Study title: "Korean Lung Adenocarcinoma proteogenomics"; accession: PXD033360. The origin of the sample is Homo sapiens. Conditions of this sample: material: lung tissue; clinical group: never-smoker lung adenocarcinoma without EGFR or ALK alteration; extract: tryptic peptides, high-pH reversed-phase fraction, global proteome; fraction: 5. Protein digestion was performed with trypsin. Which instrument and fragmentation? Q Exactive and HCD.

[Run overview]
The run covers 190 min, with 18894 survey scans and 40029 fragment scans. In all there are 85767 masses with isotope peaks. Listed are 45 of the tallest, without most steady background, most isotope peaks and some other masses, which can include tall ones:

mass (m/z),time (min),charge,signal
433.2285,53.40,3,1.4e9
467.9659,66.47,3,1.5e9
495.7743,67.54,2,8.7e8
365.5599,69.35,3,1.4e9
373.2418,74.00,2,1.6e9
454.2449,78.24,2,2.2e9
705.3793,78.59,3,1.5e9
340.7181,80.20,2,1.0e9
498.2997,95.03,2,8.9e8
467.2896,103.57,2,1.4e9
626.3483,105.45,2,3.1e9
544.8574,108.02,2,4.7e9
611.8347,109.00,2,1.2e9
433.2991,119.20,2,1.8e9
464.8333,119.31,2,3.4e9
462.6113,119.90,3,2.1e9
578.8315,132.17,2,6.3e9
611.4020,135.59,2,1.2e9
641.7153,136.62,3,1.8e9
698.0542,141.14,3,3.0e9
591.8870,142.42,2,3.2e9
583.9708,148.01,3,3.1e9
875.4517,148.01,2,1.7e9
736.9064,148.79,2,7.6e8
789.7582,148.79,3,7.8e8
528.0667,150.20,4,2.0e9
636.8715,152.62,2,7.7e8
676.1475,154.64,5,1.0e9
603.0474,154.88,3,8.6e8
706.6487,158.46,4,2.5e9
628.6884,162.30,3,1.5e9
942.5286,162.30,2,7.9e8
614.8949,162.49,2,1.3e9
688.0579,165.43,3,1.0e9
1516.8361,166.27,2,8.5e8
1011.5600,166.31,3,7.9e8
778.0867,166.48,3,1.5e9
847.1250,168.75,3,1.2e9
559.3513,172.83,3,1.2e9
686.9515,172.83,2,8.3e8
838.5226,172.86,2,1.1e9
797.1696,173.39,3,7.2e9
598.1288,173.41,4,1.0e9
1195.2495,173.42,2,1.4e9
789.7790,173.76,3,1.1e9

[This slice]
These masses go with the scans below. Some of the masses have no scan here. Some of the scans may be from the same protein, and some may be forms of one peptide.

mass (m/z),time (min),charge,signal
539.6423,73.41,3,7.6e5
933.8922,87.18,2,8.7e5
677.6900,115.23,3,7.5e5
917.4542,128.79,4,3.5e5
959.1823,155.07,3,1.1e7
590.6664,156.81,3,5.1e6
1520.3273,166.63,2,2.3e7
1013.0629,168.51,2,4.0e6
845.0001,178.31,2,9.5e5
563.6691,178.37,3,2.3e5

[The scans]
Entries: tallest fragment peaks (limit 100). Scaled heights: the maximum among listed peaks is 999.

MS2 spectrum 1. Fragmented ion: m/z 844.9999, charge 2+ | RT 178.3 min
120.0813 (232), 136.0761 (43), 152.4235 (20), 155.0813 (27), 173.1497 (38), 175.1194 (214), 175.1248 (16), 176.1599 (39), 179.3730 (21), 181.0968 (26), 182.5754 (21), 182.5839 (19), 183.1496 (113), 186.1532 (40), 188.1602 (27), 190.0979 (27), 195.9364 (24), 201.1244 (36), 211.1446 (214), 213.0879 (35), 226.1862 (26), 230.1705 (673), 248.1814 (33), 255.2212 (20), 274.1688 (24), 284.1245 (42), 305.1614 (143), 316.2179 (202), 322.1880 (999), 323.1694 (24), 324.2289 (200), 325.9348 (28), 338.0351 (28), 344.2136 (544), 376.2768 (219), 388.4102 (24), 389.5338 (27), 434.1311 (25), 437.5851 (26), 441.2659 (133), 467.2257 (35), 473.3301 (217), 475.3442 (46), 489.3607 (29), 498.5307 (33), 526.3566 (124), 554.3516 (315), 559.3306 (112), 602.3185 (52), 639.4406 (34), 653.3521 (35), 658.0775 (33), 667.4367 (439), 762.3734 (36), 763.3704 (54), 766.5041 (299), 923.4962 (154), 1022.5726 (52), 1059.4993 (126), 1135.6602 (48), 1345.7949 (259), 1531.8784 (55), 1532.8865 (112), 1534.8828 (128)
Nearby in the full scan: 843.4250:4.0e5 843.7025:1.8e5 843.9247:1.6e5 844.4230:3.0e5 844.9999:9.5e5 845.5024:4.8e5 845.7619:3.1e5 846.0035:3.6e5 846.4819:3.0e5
Fragment matches: 175.1194 = y1 +R, 322.1880 = y2 +F, 923.4962 = y7, 1022.5726 = y8 +V, 1135.6602 = y9 +L, 1345.7949 = y11 +PL, 344.2136 = b1 +[TMT6plex]-N, 441.2659 = b2 +P, 554.3516 = b3 +L, 667.4367 = b4 +L, 766.5041 = b5 +V, 305.1614 = y2-NH3, 559.3306 = y9-H2O 2+, 316.2179 = a1, 526.3566 = a3, 639.4406 = a4, 183.1496 = PL-CO internal, 211.1446 = PL internal, 324.2289 = PLL internal, 602.3185 = PLLYD internal, 120.0813 = imm F, 136.0761 = imm Y, 230.1705 = tag ion
Top hit: [TMT6plex]-NPLLVPLLYDFR 99%
Source protein: Histone-lysine N-methyltransferase SETDB1 (SETDB1, Q15047)

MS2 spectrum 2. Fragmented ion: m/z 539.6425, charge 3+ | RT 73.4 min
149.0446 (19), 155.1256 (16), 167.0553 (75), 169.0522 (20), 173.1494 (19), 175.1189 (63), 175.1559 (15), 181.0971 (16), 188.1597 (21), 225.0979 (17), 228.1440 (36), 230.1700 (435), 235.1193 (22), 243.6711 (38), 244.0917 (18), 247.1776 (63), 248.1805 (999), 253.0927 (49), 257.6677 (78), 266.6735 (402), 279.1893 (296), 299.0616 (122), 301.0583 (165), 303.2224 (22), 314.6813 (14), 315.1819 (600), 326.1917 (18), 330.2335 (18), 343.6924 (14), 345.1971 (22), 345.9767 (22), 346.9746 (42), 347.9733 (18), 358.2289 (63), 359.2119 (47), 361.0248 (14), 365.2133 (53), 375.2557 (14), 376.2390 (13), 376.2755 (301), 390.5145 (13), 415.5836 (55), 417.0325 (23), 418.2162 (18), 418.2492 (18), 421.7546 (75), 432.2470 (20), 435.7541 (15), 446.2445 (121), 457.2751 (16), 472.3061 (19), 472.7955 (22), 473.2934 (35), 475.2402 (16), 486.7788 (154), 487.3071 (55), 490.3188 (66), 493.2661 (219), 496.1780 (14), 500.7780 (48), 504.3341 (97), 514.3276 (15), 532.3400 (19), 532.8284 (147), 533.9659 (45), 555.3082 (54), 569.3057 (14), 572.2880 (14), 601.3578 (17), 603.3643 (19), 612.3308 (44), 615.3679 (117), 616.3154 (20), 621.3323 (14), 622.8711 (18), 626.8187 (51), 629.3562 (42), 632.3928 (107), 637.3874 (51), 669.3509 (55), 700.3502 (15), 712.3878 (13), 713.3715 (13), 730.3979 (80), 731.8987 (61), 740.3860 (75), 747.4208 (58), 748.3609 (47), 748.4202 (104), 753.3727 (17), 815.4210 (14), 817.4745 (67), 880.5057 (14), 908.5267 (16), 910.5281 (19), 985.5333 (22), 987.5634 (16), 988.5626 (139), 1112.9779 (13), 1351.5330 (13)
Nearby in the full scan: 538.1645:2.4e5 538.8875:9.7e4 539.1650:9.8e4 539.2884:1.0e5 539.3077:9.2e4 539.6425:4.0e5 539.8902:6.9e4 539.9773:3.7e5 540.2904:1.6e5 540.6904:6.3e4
Fragment matches: 376.2755 = y1 +K[TMT6plex], 504.3341 = y2 +Q, 632.3928 = y3 +Q, 747.4208 = y4 +D, 988.5626 = y7 +GAL, 358.2289 = b1 +[TMT6plex]-Q, 514.3276 = b2 +R, 257.6677 = b2 2+, 629.3562 = b3 +N[Deamidated], 315.1819 = b3 2+, 343.6924 = b4 2+ +G, 435.7541 = b6 2+ +AL, 985.5333 = b7 +D, 493.2661 = b7 2+, 487.3071 = y2-NH3, 615.3679 = y3-NH3, 730.3979 = y4-NH3, 421.7546 = y5-H2O 2+, 612.3308 = b3-NH3, 669.3509 = b4-NH3, 740.3860 = b5-NH3, 330.2335 = a1, 601.3578 = a3, 533.9659 = p-NH3 3+, 244.0917 = N[Deamidated]GA internal, 230.1700 = tag ion
Top hit: [TMT6plex]-QRN[Deamidated]GALDQQK[TMT6plex] 99%
Source protein: Nucleoprotein TPR (TPR, P12270)

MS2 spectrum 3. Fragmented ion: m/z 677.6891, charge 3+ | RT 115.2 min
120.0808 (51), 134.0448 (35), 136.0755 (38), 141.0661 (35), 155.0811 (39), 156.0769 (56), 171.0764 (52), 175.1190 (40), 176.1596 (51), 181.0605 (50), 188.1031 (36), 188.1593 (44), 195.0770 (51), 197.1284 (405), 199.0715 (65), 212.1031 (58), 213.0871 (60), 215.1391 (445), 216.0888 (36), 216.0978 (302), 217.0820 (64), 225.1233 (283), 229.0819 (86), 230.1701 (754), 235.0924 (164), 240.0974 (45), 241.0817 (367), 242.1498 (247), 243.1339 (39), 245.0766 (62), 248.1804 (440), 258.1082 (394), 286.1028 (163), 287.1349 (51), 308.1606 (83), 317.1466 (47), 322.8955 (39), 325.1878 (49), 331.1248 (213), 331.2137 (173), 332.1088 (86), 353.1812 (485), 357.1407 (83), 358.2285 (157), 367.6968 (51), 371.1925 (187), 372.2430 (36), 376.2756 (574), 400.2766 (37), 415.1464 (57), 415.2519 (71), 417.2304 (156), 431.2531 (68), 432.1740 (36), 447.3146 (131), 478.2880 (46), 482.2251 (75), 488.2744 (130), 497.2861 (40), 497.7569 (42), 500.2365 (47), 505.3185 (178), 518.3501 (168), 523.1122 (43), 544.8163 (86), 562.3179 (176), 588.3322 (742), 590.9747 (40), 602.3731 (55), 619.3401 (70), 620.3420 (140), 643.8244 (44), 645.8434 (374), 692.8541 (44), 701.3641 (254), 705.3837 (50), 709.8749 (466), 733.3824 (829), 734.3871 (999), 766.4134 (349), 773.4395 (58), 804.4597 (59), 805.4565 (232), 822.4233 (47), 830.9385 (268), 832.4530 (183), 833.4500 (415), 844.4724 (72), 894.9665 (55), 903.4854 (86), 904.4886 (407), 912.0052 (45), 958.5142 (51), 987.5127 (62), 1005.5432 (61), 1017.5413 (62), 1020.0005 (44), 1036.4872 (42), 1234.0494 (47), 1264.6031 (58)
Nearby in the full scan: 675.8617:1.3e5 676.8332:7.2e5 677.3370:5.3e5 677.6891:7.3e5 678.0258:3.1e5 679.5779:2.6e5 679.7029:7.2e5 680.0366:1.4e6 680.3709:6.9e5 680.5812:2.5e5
Fragment matches: 376.2756 = y1 +K[TMT6plex], 505.3185 = y2 +E, 331.2137 = y3 2+ +R, 431.2531 = y5 2+ +AE, 488.2744 = y6 2+ +N, 544.8163 = y7 2+ +L, 588.3322 = y8 2+ +S, 645.8434 = y9 2+ +D, 709.8749 = y10 2+ +Q, 766.4134 = y11 2+ +L, 830.9385 = y12 2+ +E, 894.9665 = y13 2+ +Q, 243.1339 = b2 +EL, 371.1925 = b3 +Q, 500.2365 = b4 +E, 773.4395 = y4-NH3, 844.4724 = y5-NH3, 958.5142 = y6-NH3, 701.3641 = y10-NH3 2+, 822.4233 = y12-NH3 2+, 225.1233 = b2-H2O, 353.1812 = b3-H2O, 482.2251 = b4-H2O, 215.1391 = a2, 331.1248 = QDS internal, 230.1701 = tag ion
Top hit: ELQELQDSLNAEREK[TMT6plex] 99%
Source protein: Nucleoprotein TPR (TPR, P12270)

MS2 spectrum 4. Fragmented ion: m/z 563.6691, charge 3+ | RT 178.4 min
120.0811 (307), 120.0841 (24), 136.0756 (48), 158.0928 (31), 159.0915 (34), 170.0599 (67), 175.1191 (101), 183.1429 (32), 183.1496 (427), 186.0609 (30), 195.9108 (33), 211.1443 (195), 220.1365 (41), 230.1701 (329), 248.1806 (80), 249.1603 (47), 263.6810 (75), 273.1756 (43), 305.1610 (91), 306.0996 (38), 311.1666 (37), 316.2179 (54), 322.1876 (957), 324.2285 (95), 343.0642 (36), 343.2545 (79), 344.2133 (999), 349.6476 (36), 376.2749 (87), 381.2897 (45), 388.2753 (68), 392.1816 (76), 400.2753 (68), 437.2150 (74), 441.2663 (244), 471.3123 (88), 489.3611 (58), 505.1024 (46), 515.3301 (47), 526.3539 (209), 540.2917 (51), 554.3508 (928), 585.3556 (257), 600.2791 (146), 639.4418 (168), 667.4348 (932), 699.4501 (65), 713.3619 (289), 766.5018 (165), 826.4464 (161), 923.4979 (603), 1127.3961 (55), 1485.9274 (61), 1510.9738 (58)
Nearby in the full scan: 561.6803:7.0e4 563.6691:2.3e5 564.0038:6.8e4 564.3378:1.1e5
Same neutral mass as scan 1, at another charge and at about the same time. The peaks in common include scan 1's b1, b2, b3, b4, b5, y1, y2 and y7.
Fragment matches: 175.1191 = y1 +R, 322.1876 = y2 +F, 437.2150 = y3 +D, 600.2791 = y4 +Y, 713.3619 = y5 +L, 826.4464 = y6 +L, 923.4979 = y7 +P, 344.2133 = b1 +[TMT6plex]-N, 441.2663 = b2 +P, 554.3508 = b3 +L, 667.4348 = b4 +L, 766.5018 = b5 +V, 158.0928 = y1-NH3, 305.1610 = y2-NH3, 316.2179 = a1, 526.3539 = a3, 639.4418 = a4, 183.1496 = PL-CO internal, 211.1443 = PL internal, 324.2285 = PLL internal, 392.1816 = LYD internal, 120.0811 = imm F, 136.0756 = imm Y, 230.1701 = tag ion
Top hit: [TMT6plex]-NPLLVPLLYDFR 99%
Source protein: Histone-lysine N-methyltransferase SETDB1 (SETDB1, Q15047)

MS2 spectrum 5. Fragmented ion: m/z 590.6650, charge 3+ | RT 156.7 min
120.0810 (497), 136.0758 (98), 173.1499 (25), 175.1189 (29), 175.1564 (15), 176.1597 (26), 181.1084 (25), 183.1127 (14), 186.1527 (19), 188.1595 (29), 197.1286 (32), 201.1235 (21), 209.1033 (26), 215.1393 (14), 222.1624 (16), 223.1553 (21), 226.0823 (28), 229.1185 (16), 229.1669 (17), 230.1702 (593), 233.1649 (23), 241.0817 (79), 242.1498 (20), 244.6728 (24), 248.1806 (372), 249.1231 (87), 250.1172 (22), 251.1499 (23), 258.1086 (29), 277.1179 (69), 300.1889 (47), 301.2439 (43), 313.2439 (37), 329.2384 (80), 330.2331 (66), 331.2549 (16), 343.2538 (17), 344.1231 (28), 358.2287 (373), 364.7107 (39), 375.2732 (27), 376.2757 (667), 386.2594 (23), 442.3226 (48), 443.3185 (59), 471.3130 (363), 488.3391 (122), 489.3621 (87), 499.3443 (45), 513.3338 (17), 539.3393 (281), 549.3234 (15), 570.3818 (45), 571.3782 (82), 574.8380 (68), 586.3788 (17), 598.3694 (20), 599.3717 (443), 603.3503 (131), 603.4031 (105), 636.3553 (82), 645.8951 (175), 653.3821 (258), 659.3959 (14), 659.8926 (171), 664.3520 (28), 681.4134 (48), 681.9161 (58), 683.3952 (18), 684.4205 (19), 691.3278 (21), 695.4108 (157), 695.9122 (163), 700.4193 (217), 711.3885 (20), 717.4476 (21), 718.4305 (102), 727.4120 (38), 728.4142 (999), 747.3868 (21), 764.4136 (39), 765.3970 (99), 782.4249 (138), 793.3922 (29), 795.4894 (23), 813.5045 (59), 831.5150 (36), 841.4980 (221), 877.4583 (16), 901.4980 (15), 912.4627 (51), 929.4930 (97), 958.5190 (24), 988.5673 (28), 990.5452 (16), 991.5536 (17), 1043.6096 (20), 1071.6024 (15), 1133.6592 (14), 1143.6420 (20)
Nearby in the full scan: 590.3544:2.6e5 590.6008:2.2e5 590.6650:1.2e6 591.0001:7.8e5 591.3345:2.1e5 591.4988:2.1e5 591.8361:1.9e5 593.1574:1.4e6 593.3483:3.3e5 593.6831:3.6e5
Fragment matches: 376.2757 = y1 +K[TMT6plex], 539.3393 = y2 +Y, 653.3821 = y3 +N, 782.4249 = y4 +E, 929.4930 = y5 +F, 358.2287 = b1 +[TMT6plex]-Q, 471.3130 = b2 +L, 599.3717 = b3 +Q, 728.4142 = b4 +E, 841.4980 = b5 +I, 988.5673 = b6 +F, 636.3553 = y3-NH3, 764.4136 = y4-H2O, 765.3970 = y4-NH3, 912.4627 = y5-NH3, 711.3885 = b4-NH3, 330.2331 = a1, 443.3185 = a2, 571.3782 = a3, 700.4193 = a4, 813.5045 = a5, 242.1498 = LQ internal, 249.1231 = FE-CO internal, 258.1086 = QE internal, 277.1179 = FE internal, 120.0810 = imm F, 136.0758 = imm Y, 230.1702 = tag ion
Top hit: [TMT6plex]-QLQEIFENYK[TMT6plex] 99%
Source protein: Nucleoprotein TPR (TPR, P12270)

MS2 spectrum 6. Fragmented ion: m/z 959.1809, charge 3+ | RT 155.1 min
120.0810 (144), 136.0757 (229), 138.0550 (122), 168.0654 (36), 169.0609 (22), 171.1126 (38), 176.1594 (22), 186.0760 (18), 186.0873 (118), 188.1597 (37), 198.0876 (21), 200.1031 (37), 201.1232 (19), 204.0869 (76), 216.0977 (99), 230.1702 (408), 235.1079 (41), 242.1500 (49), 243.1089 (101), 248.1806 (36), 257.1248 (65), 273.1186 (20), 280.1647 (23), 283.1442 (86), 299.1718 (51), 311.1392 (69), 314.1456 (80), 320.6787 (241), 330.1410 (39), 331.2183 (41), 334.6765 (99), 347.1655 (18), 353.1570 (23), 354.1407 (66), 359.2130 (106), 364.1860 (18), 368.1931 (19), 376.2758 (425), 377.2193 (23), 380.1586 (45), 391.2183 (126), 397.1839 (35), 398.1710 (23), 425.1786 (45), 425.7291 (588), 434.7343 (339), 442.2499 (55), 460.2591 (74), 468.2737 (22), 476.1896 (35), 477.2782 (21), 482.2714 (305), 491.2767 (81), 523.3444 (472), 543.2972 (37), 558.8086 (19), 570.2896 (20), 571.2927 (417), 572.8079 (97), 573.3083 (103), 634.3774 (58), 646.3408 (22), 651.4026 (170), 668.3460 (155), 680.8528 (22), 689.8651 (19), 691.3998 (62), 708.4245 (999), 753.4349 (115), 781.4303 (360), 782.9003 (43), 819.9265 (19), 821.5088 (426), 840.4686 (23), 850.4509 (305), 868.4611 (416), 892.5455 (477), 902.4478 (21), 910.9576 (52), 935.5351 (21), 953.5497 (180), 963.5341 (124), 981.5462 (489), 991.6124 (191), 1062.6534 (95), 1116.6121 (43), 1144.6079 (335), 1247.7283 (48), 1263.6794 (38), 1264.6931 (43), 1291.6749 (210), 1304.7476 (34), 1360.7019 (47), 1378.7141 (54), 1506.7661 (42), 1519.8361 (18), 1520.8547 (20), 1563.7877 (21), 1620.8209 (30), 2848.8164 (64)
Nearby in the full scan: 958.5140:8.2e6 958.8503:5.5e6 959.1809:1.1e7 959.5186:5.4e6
Fragment matches: 376.2758 = y1 +K[TMT6plex], 523.3444 = y2 +F, 651.4026 = y3 +Q, 708.4245 = y4 +G, 821.5088 = y5 +I, 892.5455 = y6 +A, 991.6124 = y7 +V, 1062.6534 = y8 +A, 1247.7283 = y10 +GQ, 1304.7476 = y11 +G, 1519.8361 = y13 +SQ, 359.2130 = b1 +[TMT6plex]-E, 634.3774 = y3-NH3, 691.3998 = y4-NH3, 442.2499 = b2-CH4SO, 571.2927 = b3-CH4SO, 668.3460 = b4-CH4SO, 781.4303 = b5-CH4SO, 868.4611 = b6-CH4SO, 981.5462 = b7-CH4SO, 1144.6079 = b8-CH4SO, 1291.6749 = b9-CH4SO, 1378.7141 = b10-CH4SO, 1506.7661 = b11-CH4SO, 1563.7877 = b12-CH4SO, 1620.8209 = b13-CH4SO, 331.2183 = a1, 242.1500 = AVA internal, 243.1089 = QGG internal, 257.1248 = GQA internal, 273.1186 = SQG internal, 299.1718 = QAV internal, 314.1456 = GGQA internal, 330.1410 = SQGG internal, 364.1860 = SIY internal, 380.1586 = YFS-H2O internal, 398.1710 = YFS internal, 120.0810 = imm F, 136.0757 = imm Y, 230.1702 = tag ion
Top hit: [TMT6plex]-EM[Oxidation]EPISIYFSQGGQAVAIGQFK[TMT6plex] at M+1 85% / [TMT6plex]-EMEP[Oxidation]ISIYFSQGGQAVAIGQFK[TMT6plex] at M+1 5%
The site of the modification is ambiguous.
Source protein: V-set and immunoglobulin domain-containing protein 1 (VSIG1, Q86XK7)

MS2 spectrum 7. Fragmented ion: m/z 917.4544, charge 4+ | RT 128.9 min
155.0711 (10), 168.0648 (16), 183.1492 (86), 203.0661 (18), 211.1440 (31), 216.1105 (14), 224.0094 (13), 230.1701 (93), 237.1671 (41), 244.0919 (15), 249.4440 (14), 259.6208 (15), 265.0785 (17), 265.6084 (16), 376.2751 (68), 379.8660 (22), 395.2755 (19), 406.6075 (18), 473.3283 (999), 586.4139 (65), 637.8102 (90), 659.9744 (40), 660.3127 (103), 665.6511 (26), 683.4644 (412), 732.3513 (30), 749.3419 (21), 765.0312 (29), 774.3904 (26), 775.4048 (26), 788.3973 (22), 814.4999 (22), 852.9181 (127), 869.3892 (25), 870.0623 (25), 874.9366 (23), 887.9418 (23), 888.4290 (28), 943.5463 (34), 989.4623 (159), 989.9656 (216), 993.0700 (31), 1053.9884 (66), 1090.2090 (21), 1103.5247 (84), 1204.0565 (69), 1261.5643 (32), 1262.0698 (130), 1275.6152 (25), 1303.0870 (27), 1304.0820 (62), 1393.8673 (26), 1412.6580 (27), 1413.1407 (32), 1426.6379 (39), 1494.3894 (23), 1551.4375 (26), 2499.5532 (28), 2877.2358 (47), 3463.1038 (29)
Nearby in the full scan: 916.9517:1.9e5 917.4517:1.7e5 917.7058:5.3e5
Fragment matches: 376.2751 = y1 +K[TMT6plex], 473.3283 = y2 +P, 237.1671 = y2 2+, 586.4139 = y3 +L, 683.4644 = y4 +P, 814.4999 = y5 +M, 943.5463 = y6 +E, 637.8102 = b8 2+, 788.3973 = b11 2+ +STI, 852.9181 = b12 2+ +E, 888.4290 = b13 2+ +A, 989.4623 = b15 2+ +SD, 659.9744 = b15 3+, 1204.0565 = b19 2+, 1261.5643 = b20 2+ +D, 1303.0870 = b21-H2O 2+, 183.1492 = PL-CO internal, 203.0661 = DS internal, 211.1440 = PL internal, 244.0919 = DQ internal, 230.1701 = tag ion, 660.3127 = b15 3+ iso1, 989.9656 = b15 2+ iso1, 1262.0698 = b20 2+ iso1
Top hit: [TMT6plex]-RTREEEEDSTIEASDQVSDDTVEMPLPK[TMT6plex] at M+2 70% / [TMT6plex]-RTREEEEDSTIEASDQ[Deamidated]VSDDTVEMPLPK[TMT6plex] at M+1 20%
Deamidation and a 13C precursor both add about 1 Da.
Source protein: Nucleoprotein TPR (TPR, P12270)

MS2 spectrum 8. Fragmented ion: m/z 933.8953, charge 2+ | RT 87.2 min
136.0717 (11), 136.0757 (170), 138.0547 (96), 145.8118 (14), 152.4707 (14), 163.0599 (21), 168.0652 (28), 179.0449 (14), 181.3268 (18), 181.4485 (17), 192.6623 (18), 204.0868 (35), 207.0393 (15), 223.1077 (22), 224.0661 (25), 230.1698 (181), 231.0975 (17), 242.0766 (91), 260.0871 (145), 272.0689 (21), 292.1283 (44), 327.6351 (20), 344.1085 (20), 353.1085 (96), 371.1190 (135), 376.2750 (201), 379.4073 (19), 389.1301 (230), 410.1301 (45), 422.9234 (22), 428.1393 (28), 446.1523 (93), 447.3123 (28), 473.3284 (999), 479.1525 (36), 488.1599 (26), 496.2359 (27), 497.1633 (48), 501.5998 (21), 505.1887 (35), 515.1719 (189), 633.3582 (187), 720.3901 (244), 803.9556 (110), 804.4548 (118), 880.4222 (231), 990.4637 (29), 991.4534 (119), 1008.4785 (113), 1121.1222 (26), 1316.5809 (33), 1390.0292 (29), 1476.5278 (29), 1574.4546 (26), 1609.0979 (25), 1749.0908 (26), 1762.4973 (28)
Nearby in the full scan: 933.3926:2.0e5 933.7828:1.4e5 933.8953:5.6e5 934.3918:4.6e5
Fragment matches: -
Top hit: none found

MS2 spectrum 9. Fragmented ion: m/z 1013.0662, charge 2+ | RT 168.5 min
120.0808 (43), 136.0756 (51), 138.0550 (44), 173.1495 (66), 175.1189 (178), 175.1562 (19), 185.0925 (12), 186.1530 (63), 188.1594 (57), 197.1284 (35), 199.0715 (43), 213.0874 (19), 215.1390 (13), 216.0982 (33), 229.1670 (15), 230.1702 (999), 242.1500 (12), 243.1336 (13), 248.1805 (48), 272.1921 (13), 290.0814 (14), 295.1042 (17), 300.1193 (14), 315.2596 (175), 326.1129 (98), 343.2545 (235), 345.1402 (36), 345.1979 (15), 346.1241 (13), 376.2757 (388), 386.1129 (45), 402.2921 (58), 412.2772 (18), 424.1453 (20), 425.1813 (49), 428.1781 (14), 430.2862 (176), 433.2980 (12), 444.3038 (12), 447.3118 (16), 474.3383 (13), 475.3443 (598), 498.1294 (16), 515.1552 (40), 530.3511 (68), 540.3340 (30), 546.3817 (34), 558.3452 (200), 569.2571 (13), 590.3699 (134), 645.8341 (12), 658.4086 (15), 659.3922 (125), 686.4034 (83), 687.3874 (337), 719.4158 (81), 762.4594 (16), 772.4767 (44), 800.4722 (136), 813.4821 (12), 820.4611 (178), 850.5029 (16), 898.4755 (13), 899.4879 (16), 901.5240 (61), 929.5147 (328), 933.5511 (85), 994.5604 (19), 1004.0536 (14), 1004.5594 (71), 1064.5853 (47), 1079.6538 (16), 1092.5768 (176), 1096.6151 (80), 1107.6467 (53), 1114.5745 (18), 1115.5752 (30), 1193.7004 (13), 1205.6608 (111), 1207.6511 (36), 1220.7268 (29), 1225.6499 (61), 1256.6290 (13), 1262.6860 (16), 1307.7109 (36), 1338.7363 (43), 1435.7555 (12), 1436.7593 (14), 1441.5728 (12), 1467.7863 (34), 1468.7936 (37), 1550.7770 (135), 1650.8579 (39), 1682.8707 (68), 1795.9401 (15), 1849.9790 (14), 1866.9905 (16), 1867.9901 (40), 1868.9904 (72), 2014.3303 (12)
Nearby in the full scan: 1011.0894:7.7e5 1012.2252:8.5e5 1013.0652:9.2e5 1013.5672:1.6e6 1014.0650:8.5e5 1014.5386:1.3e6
Fragment matches: 376.2757 = y1 +K[TMT6plex], 475.3443 = y2 +V, 590.3699 = y3 +D, 719.4158 = y4 +E, 820.4611 = y5 +T, 933.5511 = y6 +L, 1096.6151 = y7 +Y, 1225.6499 = y8 +E, 1338.7363 = y9 +L, 1467.7863 = y10 +E, 1682.8707 = y12 +SQ, 343.2545 = b1 +[TMT6plex]-L, 430.2862 = b2 +S, 558.3452 = b3 +Q, 687.3874 = b4 +E, 800.4722 = b5 +L, 929.5147 = b6 +E, 1092.5768 = b7 +Y, 1205.6608 = b8 +L, 1435.7555 = b10 +TE, 1550.7770 = b11 +D, 1207.6511 = y8-H2O, 412.2772 = b2-H2O, 540.3340 = b3-H2O, 315.2596 = a1, 402.2921 = a2, 530.3511 = a3, 659.3922 = a4, 772.4767 = a5, 901.5240 = a6, 1064.5853 = a7, 1004.0536 = p-H2O 2+, 197.1284 = LT-H2O internal, 215.1390 = LT internal, 216.0982 = SQ internal, 243.1336 = EL internal, 345.1402 = SQE internal, 346.1241 = TED internal, 136.0756 = imm Y, 230.1702 = tag ion, 1436.7593 = b10 iso1, 1468.7936 = y10 iso1
Top hit: [TMT6plex]-LSQELEYLTEDVK[TMT6plex] 99%
Source protein: Nucleoprotein TPR (TPR, P12270)

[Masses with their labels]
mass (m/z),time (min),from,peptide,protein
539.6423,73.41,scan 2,[TMT6plex]-QRN[Deamidated]GALDQQK[TMT6plex],TPR
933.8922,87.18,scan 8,unknown,-
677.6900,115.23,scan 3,ELQELQDSLNAEREK[TMT6plex],TPR
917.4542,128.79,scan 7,[TMT6plex]-RTREEEEDSTIEASDQVSDDTVEMPLPK[TMT6plex] at M+2 (uncertain),TPR
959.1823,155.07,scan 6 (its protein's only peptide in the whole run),[TMT6plex]-EM[Oxidation]EPISIYFSQGGQAVAIGQFK[TMT6plex] at M+1 (site uncertain),VSIG1 (rests on one peptide)
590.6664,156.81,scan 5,[TMT6plex]-QLQEIFENYK[TMT6plex],TPR
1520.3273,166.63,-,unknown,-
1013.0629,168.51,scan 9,[TMT6plex]-LSQELEYLTEDVK[TMT6plex],TPR
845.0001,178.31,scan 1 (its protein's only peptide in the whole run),[TMT6plex]-NPLLVPLLYDFR,SETDB1 (rests on one peptide)
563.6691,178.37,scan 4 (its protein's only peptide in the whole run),[TMT6plex]-NPLLVPLLYDFR,SETDB1 (rests on one peptide)

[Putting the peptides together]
- Scans 2, 3, 5, 7 and 9: 5 peptides of Nucleoprotein TPR (TPR, P12270). These scans cover residues 134-146, 674-683, 1234-1248, 1583-1592 and 1830-1857 of its 2363 residues.